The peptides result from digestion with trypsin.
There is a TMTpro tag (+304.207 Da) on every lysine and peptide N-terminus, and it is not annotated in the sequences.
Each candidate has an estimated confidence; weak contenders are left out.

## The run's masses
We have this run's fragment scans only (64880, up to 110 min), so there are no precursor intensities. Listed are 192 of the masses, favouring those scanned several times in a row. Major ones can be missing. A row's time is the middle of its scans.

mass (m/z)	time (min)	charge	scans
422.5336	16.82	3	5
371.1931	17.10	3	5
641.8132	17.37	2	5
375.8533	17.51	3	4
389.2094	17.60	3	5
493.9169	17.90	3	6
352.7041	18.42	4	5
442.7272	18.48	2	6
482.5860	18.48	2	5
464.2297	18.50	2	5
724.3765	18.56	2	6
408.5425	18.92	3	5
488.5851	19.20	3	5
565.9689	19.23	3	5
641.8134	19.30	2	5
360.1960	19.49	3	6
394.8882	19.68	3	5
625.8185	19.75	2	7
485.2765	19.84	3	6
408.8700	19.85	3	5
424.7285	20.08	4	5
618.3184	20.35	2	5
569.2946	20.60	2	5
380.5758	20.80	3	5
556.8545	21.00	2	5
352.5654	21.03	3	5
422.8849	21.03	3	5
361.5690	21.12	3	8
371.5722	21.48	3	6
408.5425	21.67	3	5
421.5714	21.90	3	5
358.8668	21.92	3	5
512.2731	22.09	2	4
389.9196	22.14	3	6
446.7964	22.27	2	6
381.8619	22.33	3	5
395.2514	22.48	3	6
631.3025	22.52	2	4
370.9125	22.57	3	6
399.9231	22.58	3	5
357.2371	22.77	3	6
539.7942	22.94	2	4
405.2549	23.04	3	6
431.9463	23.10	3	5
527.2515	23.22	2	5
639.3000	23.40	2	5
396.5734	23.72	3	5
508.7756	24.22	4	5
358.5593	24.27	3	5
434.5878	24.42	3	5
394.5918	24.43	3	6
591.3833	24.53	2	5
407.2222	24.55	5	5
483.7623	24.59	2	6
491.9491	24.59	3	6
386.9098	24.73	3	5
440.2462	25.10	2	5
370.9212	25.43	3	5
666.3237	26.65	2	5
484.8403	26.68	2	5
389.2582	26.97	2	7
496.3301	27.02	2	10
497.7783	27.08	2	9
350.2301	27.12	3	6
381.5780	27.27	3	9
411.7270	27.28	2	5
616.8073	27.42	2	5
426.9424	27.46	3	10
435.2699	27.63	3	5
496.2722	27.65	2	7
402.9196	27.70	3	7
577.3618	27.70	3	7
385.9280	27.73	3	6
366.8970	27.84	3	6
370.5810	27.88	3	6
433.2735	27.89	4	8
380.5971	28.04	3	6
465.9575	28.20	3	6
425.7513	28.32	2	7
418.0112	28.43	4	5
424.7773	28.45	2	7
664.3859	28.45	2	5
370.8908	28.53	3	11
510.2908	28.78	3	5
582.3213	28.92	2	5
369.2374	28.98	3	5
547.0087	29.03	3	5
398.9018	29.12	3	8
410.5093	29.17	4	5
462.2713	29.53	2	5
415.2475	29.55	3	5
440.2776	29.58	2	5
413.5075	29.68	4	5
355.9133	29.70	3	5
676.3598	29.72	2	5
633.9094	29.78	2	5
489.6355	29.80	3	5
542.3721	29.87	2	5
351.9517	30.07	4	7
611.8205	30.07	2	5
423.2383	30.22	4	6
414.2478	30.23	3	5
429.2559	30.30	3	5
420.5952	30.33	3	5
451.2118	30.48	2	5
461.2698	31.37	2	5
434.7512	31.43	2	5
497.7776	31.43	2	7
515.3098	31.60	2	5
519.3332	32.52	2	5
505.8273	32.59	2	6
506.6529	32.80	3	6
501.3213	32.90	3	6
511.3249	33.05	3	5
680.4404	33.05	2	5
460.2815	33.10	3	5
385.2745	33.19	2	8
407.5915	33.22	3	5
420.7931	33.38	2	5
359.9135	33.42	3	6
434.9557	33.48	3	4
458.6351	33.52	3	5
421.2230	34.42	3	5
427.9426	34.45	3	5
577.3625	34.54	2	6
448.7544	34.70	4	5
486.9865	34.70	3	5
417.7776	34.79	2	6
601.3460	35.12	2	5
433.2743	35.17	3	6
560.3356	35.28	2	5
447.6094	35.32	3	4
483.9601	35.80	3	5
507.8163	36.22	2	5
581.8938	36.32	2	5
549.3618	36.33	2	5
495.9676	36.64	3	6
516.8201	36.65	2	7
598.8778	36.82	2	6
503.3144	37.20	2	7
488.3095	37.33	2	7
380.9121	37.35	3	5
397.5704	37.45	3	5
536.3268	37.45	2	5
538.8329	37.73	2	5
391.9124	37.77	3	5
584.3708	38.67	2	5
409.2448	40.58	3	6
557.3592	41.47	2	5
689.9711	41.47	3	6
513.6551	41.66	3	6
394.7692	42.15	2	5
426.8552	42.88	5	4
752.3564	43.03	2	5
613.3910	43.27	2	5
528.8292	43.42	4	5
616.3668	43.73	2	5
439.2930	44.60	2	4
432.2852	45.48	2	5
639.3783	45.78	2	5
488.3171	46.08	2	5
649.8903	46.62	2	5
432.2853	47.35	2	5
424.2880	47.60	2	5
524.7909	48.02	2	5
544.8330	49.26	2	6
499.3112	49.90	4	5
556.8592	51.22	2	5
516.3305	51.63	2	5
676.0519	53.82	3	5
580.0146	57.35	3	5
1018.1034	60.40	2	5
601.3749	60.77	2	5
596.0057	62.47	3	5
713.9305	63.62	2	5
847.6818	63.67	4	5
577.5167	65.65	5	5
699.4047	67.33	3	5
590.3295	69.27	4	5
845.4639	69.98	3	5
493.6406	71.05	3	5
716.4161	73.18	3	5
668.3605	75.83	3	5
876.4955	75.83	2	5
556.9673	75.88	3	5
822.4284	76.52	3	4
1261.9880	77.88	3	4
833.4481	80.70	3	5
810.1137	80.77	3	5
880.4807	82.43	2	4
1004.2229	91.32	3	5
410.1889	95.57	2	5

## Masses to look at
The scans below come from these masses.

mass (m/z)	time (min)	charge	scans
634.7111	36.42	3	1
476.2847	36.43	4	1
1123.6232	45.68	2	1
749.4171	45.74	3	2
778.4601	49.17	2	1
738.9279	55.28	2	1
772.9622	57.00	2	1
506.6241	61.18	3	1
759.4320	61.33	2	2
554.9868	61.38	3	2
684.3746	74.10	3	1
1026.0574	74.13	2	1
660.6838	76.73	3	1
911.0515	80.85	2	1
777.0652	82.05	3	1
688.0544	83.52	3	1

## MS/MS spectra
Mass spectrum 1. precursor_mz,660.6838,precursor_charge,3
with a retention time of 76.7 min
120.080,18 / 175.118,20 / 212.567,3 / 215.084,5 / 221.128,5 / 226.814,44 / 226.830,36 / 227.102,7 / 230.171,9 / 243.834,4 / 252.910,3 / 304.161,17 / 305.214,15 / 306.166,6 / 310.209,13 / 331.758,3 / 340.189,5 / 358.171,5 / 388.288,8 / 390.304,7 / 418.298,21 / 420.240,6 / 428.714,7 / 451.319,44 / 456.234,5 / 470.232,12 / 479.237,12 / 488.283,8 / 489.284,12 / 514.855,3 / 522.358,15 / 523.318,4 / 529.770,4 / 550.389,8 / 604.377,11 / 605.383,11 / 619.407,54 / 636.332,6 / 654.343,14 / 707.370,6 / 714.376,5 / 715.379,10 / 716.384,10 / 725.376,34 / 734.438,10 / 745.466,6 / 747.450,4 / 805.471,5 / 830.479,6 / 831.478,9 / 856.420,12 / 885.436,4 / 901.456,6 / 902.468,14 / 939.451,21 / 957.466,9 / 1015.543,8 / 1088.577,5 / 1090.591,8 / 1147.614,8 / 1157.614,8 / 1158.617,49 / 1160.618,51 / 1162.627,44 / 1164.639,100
Candidate: DFSAMTFAADPAK [99%]
Matched peaks:
120.08	imm. F
305.21	cleaved tag
310.21	y3++
420.24	b1
451.32	y1
522.36	y2
619.41	y3
636.33	b3-H2O
654.34	b3
707.37	y11++
725.38	b4
734.44	y4
805.47	y5
856.42	b5
939.45	b6-H2O
957.47	b6

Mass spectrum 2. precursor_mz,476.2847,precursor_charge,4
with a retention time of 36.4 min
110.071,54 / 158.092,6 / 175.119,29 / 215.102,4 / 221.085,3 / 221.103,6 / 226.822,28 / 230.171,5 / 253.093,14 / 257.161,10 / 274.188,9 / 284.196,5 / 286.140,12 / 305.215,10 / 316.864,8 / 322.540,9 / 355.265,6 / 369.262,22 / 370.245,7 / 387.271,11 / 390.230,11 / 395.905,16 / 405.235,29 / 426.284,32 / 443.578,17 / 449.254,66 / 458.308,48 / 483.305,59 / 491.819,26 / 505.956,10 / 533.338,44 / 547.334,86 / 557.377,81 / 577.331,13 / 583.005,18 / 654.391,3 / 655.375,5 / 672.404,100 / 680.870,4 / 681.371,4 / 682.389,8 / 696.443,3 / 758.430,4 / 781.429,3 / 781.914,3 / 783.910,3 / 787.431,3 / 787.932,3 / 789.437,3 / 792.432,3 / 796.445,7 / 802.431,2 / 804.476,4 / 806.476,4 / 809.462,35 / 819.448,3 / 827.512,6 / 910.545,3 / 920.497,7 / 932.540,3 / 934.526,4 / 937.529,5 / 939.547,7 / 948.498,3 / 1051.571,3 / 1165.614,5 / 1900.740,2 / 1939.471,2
Candidate: KNNQHDVAIVR [99%]
Matched peaks:
110.07	imm. H
158.09	y1-NH3
175.12	y1
215.10	internal-DV
253.09	internal-HD
257.16	y2-NH3
274.19	y2
284.20	internal-VAI
286.14	internal-DVA
305.22	cleaved tag
369.26	b1++
370.25	y3-NH3
387.27	y3
405.24	y7++
426.28	b2++
449.25	b6+++
458.31	y4
483.31	b3++
505.96	b8+++
547.33	b4++
557.38	y5
654.39	y6-H2O
655.38	y6-NH3
672.40	y6
758.43	b8++
792.43	y7-NH3
809.46	y7
920.50	y8-NH3
937.53	y8
1051.57	y9
1165.61	y10

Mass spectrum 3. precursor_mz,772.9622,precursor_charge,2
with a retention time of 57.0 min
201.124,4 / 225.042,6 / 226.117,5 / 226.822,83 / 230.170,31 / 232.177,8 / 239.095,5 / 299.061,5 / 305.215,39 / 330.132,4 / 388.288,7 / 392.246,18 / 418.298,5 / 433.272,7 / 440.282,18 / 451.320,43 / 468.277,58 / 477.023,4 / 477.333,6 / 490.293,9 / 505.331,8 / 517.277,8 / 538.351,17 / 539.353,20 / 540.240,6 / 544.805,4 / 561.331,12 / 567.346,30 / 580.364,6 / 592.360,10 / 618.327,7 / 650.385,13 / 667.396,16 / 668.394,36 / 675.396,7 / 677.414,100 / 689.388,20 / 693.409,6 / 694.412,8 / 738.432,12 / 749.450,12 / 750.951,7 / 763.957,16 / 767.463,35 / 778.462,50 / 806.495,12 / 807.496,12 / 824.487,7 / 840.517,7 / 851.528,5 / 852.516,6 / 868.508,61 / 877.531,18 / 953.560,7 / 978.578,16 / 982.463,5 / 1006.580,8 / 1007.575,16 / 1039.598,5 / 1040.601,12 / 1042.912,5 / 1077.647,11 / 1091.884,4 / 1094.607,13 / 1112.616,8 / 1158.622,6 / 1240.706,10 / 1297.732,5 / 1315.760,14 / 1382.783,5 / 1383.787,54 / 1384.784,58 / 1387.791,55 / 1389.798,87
Candidate: YVTVTPEK [99%]
Matched peaks:
201.12	internal-VT
305.22	cleaved tag
440.28	a1
451.32	y1
468.28	b1
539.35	a2
567.35	b2
580.36	y2
650.39	b3-H2O
668.39	b3
677.41	y3
749.45	b4-H2O
763.96	p-H2O++
767.46	b4
778.46	y4
840.52	a5
868.51	b5
877.53	y5
978.58	y6
1077.65	y7
1094.61	b7
Likely co-fragmented peptide: SISTIAESK, charge 2, m/z 772.46; its peaks: b2 505.33, y2 538.35, b3 592.36, y3 667.40, b4 693.41, y4 738.43, b5 806.50, b7 1006.58, y7 1039.60

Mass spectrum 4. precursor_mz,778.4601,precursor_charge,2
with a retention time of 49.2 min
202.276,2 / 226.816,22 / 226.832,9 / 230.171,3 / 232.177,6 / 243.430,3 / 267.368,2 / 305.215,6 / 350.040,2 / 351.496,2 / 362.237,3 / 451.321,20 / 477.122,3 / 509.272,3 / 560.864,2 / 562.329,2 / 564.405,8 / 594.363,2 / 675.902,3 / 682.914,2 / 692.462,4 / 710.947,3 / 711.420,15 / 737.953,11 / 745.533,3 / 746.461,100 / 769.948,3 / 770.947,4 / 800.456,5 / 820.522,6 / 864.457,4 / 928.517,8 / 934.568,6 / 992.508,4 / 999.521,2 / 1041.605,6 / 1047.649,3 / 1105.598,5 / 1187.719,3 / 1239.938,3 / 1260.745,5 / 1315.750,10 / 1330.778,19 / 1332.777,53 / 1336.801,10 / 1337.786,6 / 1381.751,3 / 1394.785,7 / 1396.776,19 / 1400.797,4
Candidate: GM[Oxidation]LNQQLK [99%]
Matched peaks:
305.22	cleaved tag
362.24	b1
451.32	y1
509.27	b2
564.41	y2
594.36	a3
692.46	y3
746.46	p-CH4SO++
769.95	p-NH3++
800.46	b5-CH4SO
820.52	y4
864.46	b5
928.52	b6-CH4SO
934.57	y5
992.51	b6
1041.61	b7-CH4SO
1047.65	y6
1105.60	b7

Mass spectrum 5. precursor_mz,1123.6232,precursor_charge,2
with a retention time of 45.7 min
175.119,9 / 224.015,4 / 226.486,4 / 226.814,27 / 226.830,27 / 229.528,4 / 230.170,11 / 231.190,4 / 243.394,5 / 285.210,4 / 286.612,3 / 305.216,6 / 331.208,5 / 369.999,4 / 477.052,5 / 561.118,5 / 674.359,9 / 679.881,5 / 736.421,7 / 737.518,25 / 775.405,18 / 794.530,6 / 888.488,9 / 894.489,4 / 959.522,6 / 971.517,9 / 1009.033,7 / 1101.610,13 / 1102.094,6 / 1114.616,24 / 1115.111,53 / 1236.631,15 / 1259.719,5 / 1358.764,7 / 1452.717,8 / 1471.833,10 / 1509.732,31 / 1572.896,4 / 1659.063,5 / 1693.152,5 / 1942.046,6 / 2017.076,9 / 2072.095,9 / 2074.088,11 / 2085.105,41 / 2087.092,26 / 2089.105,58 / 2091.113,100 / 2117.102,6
Candidate: KGSENYALTTNQGVR [99%]
Matched peaks:
175.12	y1
305.22	cleaved tag
331.21	y3
674.36	y6
679.88	b7++
736.42	b8++
737.52	b1
775.41	y7
794.53	b2
888.49	y8
894.49	b11++
959.52	y9
1114.62	p-H2O++
1115.11	p-NH3++
1236.63	y11
1358.76	b7
1452.72	y13
1471.83	b8
1509.73	y14
1572.90	b9
2072.10	b14

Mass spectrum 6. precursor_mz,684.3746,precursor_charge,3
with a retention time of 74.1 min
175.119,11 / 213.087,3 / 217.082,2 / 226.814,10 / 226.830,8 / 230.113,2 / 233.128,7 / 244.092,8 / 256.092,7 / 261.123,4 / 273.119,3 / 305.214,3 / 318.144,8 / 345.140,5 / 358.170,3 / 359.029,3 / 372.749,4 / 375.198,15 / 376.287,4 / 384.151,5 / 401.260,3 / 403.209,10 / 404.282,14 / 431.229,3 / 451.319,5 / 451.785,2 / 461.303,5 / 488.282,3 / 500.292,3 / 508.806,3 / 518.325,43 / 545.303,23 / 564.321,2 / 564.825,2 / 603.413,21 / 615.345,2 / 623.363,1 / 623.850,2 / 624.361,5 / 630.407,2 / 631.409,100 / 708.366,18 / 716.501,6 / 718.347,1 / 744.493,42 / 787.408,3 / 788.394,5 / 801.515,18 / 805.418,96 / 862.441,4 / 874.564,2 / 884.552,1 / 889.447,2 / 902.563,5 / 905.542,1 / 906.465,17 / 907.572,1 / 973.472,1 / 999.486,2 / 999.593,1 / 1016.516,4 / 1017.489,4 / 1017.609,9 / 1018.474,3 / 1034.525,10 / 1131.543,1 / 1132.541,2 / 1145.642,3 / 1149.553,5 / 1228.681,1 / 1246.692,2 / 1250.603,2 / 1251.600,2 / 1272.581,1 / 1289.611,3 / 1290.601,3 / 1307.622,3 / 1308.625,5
Candidate: VGGLLGTDQTPYGIAER [99%]
Matched peaks:
175.12	y1
217.08	internal-TD
230.11	internal-QT
233.13	internal-PY-CO
244.09	internal-DQ
261.12	internal-PY
305.21	cleaved tag
318.14	internal-PYG
345.14	internal-TDQ
358.17	y3-NH3
375.20	y3
376.29	a1
403.21	y7++
404.28	b1
431.23	internal-PYGI
461.30	b2
488.28	y4
518.33	b3
545.30	y5
603.41	a4
631.41	b4
708.37	y6
716.50	a5
744.49	b5
787.41	y7-H2O
788.39	y7-NH3
801.52	b6
805.42	y7
874.56	a7
884.55	b7-H2O
889.45	y8-NH3
902.56	b7
906.47	y8
1016.52	y9-H2O
1017.49	y9-NH3
1034.53	y9
1131.54	y10-H2O
1145.64	b9
1149.55	y10
1228.68	b10-H2O
1246.69	b10
1250.60	y11
1289.61	y12-H2O
1290.60	y12-NH3
1307.62	y12

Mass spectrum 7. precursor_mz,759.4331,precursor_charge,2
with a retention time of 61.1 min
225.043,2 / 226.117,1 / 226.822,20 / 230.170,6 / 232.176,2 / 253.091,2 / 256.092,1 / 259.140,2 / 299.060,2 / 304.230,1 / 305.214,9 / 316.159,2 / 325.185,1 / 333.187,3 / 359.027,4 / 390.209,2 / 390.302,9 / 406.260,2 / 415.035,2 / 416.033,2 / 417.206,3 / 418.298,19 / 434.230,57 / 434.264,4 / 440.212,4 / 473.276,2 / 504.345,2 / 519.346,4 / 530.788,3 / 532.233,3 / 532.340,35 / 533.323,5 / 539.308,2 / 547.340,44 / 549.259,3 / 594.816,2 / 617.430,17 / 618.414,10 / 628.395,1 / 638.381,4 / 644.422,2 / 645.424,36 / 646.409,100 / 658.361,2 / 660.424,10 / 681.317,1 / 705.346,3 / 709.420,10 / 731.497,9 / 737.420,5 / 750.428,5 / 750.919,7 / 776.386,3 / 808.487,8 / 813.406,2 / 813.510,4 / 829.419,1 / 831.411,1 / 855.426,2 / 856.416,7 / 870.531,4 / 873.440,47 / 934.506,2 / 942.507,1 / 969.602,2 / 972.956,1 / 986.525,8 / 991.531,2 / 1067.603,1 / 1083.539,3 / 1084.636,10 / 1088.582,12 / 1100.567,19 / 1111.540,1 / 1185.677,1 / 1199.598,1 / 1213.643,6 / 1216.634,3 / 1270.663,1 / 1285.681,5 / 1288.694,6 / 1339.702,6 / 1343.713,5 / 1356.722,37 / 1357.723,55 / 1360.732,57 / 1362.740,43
Candidate: LNIPAGVDTGTR [99%]
Matched peaks:
226.12	internal-PAG
259.14	y2-NH3
305.21	cleaved tag
316.16	y3-NH3
325.19	internal-NIP
333.19	y3
390.30	a1
417.21	y4-NH3
418.30	b1
434.23	y4
440.21	internal-PAGVD
504.35	a2
532.23	y5-NH3
532.34	b2
549.26	y5
617.43	a3
628.40	b3-NH3
645.42	b3
705.35	y7
750.43	p-H2O++
750.92	p-NH3++
776.39	y8
813.51	b5
855.43	y9-H2O
856.42	y9-NH3
870.53	b6
873.44	y9
969.60	b7
986.53	y10
1067.60	b8-NH3
1083.54	y11-NH3
1084.64	b8
1100.57	y11
1185.68	b9

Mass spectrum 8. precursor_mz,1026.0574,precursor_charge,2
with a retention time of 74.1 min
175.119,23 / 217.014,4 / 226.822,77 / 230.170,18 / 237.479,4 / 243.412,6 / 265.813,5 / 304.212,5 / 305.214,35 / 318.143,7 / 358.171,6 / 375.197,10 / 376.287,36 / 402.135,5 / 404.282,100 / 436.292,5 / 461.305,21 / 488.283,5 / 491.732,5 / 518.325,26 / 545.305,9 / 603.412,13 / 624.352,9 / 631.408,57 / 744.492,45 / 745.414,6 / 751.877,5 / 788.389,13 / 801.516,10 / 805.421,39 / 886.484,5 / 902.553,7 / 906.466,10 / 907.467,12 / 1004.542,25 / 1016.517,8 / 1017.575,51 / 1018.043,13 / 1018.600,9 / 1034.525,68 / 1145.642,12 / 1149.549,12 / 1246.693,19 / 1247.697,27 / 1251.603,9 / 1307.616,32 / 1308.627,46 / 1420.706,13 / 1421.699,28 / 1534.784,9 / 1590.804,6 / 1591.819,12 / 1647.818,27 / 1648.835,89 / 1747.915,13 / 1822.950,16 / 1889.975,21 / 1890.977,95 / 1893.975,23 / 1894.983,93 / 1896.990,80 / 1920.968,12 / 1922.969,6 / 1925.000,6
Same neutral mass as scan 6, at another charge and at about the same time. The peaks in common include that scan's y3, y4, y5, y7, y8, y9, y10 and y12.
Candidate: VGGLLGTDQTPYGIAER [99%]
Matched peaks:
175.12	y1
305.21	cleaved tag
318.14	internal-PYG
358.17	y3-NH3
375.20	y3
376.29	a1
404.28	b1
461.31	b2
488.28	y4
518.33	b3
545.31	y5
603.41	a4
631.41	b4
744.49	b5
788.39	y7-NH3
801.52	b6
805.42	y7
902.55	b7
906.47	y8
1016.52	y9-H2O
1017.58	b8
1034.53	y9
1145.64	b9
1149.55	y10
1246.69	b10
1247.70	b10 13C
1307.62	y12
1308.63	y12 13C
1420.71	y13
1590.80	y15
1647.82	y16

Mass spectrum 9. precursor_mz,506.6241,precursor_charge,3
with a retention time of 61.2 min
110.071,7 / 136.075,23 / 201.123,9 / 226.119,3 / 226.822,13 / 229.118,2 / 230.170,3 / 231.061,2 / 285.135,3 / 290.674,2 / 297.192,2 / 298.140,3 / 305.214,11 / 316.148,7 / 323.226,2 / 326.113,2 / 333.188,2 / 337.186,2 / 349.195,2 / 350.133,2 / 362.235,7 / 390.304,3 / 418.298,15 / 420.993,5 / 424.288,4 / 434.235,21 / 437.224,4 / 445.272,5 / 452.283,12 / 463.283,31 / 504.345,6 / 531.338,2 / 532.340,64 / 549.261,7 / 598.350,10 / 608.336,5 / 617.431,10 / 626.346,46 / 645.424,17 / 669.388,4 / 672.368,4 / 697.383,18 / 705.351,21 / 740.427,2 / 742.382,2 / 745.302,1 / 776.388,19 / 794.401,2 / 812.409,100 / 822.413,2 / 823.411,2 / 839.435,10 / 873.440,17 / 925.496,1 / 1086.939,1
Same neutral mass as scan 7, in a different charge state and at about the same time. Recurring here: that scan's b2, b3, y3, y4, y5, y7, y8 and y9.
Candidate: LNIPAGVDTGTR [99%]
Matched peaks:
226.12	internal-PAG
298.14	internal-VDT-H2O
305.21	cleaved tag
316.15	internal-VDT
333.19	y3
390.30	a1
418.30	b1
434.24	y4
437.22	y9++
504.35	a2
532.34	b2
549.26	y5
617.43	a3
645.42	b3
705.35	y7
776.39	y8
873.44	y9

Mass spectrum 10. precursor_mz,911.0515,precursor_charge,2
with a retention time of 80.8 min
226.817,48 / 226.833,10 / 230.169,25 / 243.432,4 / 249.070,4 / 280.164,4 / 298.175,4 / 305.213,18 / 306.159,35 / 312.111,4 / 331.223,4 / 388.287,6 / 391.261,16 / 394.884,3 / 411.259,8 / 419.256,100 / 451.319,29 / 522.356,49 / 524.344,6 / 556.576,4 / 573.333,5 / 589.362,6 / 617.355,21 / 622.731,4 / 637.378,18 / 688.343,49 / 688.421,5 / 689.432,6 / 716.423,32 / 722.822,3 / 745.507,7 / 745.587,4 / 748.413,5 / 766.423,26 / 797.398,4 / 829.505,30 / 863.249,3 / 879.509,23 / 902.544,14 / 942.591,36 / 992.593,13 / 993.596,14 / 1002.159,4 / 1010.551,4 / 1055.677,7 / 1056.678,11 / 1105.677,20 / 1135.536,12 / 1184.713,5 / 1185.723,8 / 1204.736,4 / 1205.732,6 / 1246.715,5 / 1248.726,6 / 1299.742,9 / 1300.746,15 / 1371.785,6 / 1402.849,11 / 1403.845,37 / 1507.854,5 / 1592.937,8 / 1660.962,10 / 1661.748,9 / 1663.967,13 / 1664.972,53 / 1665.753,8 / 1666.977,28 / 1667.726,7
Candidate: NPTVLLIEDAK [99%]
Matched peaks:
280.16	internal-PTV-H2O
298.18	internal-PTV
305.21	cleaved tag
391.26	a1
411.26	internal-PTVL
419.26	b1
451.32	y1
522.36	y2
524.34	internal-PTVLL
589.36	a3
617.36	b3
637.38	y3
716.42	b4
748.41	y4-H2O
766.42	y4
829.51	b5
879.51	y5
902.54	p-NH3++
942.59	b6
992.59	y6
993.60	y6 13C
1055.68	b7
1105.68	y7
1184.71	b8
1204.74	y8
1205.73	y8 13C
1299.74	b9
1402.85	y10

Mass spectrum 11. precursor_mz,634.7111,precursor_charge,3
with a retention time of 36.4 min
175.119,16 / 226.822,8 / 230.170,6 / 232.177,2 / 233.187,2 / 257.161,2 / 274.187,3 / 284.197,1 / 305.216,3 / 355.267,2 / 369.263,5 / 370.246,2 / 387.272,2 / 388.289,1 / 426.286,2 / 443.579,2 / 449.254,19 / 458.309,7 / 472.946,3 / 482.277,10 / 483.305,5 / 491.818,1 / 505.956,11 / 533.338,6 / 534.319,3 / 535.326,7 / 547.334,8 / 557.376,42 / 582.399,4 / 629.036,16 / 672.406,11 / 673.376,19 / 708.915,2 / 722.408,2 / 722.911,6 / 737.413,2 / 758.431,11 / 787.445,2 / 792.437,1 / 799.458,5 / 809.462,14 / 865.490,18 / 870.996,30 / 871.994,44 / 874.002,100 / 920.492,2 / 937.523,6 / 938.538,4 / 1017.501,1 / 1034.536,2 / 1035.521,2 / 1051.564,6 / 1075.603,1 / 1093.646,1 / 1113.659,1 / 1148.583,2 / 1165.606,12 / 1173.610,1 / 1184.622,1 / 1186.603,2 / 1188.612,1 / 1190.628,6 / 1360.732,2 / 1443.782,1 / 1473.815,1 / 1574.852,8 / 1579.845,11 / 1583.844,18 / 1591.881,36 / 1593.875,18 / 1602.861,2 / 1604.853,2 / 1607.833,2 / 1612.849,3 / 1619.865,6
The same neutral mass as scan 2, in a different charge state and at about the same time. The peaks in common include scan 2's y3, y4, y5, y6, y7, y8, y9 and y10.
Candidate: KNNQHDVAIVR [99%]
Matched peaks:
175.12	y1
257.16	y2-NH3
274.19	y2
284.20	internal-VAI
305.22	cleaved tag
369.26	b1++
370.25	y3-NH3
387.27	y3
426.29	b2++
458.31	y4
483.31	b3++
547.33	b4++
557.38	y5
629.04	p-NH3+++
672.41	y6
673.38	b6++
722.91	b7++
758.43	b8++
792.44	y7-NH3
809.46	y7
920.49	y8-NH3
937.52	y8
1034.54	y9-NH3
1051.56	y9
1148.58	y10-NH3
1165.61	y10

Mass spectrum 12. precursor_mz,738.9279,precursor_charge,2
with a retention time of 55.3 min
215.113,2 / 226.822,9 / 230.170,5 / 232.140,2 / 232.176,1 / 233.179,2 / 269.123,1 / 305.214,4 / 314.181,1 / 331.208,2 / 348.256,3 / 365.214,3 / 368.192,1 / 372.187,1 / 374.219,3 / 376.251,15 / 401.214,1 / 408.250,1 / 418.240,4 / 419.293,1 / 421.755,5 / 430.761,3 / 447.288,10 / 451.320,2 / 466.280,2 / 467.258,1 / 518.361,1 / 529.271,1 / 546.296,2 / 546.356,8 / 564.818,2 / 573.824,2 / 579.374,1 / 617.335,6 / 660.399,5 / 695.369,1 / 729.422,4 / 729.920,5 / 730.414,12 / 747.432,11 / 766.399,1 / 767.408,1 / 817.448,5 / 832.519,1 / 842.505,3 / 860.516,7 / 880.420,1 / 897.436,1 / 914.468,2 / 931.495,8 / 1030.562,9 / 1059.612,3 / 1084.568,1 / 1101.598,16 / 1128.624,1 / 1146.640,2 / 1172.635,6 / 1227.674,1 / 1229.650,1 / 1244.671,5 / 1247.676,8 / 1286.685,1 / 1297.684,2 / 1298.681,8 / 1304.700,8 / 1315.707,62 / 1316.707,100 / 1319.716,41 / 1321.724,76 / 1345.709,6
Candidate: AAVNSIAQSVGR [99%]
Matched peaks:
215.11	y2-NH3
232.14	y2
305.21	cleaved tag
314.18	y3-NH3
331.21	y3
348.26	a1
372.19	internal-AVNS
376.25	b1
401.21	y4-NH3
418.24	y4
419.29	a2
447.29	b2
518.36	a3
529.27	y5-NH3
546.30	y5
546.36	b3
617.34	y6
660.40	b4
729.42	b5-H2O
729.92	p-H2O++
730.41	y7
747.43	b5
817.45	y8
832.52	a6
842.51	b6-H2O
860.52	b6
914.47	y9-NH3
931.50	y9
1030.56	y10
1059.61	b8
1084.57	y11-NH3
1101.60	y11
1128.62	b9-H2O
1146.64	b9

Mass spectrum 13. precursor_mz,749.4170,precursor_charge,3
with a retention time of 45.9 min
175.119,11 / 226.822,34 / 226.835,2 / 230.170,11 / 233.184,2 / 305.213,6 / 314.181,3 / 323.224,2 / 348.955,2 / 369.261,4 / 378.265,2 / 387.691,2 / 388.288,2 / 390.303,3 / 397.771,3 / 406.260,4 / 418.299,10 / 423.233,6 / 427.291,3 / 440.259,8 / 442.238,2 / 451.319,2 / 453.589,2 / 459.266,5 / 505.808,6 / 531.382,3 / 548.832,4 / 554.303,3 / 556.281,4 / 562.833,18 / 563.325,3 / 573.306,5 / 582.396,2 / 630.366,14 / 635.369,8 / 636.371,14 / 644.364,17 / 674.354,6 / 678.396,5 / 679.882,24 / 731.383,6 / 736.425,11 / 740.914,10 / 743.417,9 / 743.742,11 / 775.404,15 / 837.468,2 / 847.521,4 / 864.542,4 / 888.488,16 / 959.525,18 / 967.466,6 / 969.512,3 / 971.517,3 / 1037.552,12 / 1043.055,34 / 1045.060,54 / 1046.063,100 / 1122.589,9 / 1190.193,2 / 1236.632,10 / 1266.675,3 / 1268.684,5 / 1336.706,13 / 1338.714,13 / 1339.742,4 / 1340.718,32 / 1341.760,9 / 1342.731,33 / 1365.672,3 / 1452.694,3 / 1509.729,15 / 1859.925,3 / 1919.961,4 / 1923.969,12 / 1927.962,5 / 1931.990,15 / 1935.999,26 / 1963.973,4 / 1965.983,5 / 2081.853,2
The same neutral mass as scan 5, at another charge and at about the same time. Recurring here: scan 5's y1, y6, y7, y8, y9, y11, y13 and y14.
Candidate: KGSENYALTTNQGVR [99%]
Matched peaks:
175.12	y1
305.21	cleaved tag
314.18	y3-NH3
369.26	b1++
397.77	b2++
442.24	y4-NH3
459.27	y4
505.81	b4++
556.28	y5-NH3
562.83	b5++
573.31	y5
644.36	b6++
674.35	y6
679.88	b7++
736.43	b8++
743.42	p-H2O+++
743.74	p-NH3+++
775.40	y7
837.47	b10++
864.54	b3-NH3
888.49	y8
959.53	y9
1122.59	y10
1236.63	y11
1365.67	y12
1452.69	y13
1509.73	y14

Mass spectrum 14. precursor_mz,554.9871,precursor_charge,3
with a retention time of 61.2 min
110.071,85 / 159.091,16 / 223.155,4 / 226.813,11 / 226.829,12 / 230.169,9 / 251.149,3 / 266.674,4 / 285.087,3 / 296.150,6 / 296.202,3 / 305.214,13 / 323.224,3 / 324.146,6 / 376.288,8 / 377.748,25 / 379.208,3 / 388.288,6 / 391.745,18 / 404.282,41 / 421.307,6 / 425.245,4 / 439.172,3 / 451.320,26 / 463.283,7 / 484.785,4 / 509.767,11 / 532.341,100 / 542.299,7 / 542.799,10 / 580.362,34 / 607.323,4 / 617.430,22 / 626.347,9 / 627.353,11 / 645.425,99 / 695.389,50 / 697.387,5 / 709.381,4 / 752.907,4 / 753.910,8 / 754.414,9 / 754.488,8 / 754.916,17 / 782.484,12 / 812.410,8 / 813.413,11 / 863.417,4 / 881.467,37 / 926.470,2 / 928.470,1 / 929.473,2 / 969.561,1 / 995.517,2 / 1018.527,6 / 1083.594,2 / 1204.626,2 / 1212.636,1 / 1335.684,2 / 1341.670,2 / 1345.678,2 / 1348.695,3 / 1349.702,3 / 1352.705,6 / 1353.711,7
Candidate: VQLHWDEK [99%]
Matched peaks:
110.07	imm. H
159.09	imm. W
223.16	internal-LH-CO
251.15	internal-LH
296.15	internal-HW-CO
305.21	cleaved tag
324.15	internal-HW
376.29	a1
379.21	internal-QLH
391.75	b4++
404.28	b1
439.17	internal-HWD
451.32	y1
484.79	b5++
509.77	y5++
532.34	b2
542.30	b6++
580.36	y2
617.43	a3
645.43	b3
695.39	y3
754.49	a4
782.48	b4
881.47	y4
1018.53	y5
1083.59	b6
1212.64	b7

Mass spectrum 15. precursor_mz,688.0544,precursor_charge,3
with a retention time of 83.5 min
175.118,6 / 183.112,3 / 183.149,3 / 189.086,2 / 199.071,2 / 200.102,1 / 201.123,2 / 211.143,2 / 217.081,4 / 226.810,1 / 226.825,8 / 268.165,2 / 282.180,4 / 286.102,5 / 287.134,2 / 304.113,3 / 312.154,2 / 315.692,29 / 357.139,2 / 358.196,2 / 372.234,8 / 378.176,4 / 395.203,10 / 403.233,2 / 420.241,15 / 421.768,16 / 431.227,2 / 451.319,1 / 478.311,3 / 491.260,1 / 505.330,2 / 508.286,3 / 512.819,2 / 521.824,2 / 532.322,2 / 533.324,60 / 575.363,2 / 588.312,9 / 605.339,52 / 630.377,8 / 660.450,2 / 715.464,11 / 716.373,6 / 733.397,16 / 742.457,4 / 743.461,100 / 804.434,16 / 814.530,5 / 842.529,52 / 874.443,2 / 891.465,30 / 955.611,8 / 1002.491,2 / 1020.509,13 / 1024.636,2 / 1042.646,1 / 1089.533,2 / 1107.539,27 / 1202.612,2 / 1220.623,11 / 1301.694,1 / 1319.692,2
Candidate: DLPLVLSESAQPIGYR [99%]
Matched peaks:
175.12	y1
183.11	internal-LS-H2O
183.15	internal-LP-CO
189.09	internal-SE-CO
199.07	internal-SE-H2O
200.10	internal-AQ
201.12	internal-LS
211.14	internal-LP
217.08	internal-SE
268.17	internal-PIG
286.10	internal-SES-H2O
287.13	internal-SAQ
304.11	internal-SES
378.18	y3-NH3
395.20	y3
420.24	b1
431.23	internal-PIGY
491.26	y4-NH3
505.33	a2
508.29	y4
533.32	b2
588.31	y5-NH3
605.34	y5
630.38	b3
715.46	a4
716.37	y6-NH3
733.40	y6
743.46	b4
804.43	y7
814.53	a5
842.53	b5
874.44	y8-NH3
891.47	y8
955.61	b6
1002.49	y9-H2O
1020.51	y9
1024.64	b7-H2O
1042.65	b7
1089.53	y10-H2O
1107.54	y10
1202.61	y11-H2O
1220.62	y11
1319.69	y12

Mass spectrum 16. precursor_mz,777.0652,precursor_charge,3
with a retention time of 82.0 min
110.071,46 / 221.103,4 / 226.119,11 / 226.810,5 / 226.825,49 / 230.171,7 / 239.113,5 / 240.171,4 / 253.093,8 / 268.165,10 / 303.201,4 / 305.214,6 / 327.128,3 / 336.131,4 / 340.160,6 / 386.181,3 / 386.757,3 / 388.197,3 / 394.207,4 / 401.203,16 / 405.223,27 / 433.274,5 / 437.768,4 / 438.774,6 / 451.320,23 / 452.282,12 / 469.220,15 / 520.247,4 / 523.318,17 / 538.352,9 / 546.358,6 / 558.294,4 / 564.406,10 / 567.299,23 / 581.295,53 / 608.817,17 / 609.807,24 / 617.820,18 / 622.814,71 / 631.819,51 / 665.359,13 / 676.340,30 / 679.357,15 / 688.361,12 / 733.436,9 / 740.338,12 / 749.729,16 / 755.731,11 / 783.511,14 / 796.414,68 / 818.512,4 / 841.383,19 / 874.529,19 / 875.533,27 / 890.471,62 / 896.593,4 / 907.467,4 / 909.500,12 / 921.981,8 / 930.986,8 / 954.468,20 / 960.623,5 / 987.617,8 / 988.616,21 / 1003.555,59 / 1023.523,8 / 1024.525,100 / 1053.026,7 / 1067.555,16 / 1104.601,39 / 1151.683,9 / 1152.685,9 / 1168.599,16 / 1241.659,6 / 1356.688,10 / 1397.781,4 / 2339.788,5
Candidate: FATGDIDHTLLTGVDFM[Oxidation]R [99%]
Matched peaks:
110.07	imm. H
221.10	internal-HT-H2O
239.11	internal-HT
253.09	internal-DH
305.21	cleaved tag
405.22	y3-CH4SO
452.28	b1
469.22	y3
520.25	y4-CH4SO
523.32	b2
581.30	b8++
622.81	b9-H2O++
631.82	b9++
676.34	y6-CH4SO
679.36	b10-H2O++
688.36	b10++
740.34	y6
755.73	p-CH4SO+++
796.41	b5
841.38	y7
890.47	y8-CH4SO
909.50	b6
921.98	b15-H2O++
930.99	b15++
954.47	y8
1003.56	y9-CH4SO
1024.53	b7
1067.56	y9
1104.60	y10-CH4SO
1168.60	y10
1241.66	y11-CH4SO
1356.69	y12-CH4SO

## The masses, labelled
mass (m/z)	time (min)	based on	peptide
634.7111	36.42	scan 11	KNNQHDVAIVR
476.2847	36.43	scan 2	KNNQHDVAIVR
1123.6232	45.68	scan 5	KGSENYALTTNQGVR
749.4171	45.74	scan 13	KGSENYALTTNQGVR
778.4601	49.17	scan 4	GM[Oxidation]LNQQLK
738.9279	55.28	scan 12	AAVNSIAQSVGR
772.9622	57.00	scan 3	YVTVTPEK
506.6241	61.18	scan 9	LNIPAGVDTGTR
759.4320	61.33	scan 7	LNIPAGVDTGTR
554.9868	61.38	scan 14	VQLHWDEK
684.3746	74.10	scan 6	VGGLLGTDQTPYGIAER
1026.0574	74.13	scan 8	VGGLLGTDQTPYGIAER
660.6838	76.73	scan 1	DFSAMTFAADPAK
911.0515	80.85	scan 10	NPTVLLIEDAK
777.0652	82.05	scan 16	FATGDIDHTLLTGVDFM[Oxidation]R
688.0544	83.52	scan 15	DLPLVLSESAQPIGYR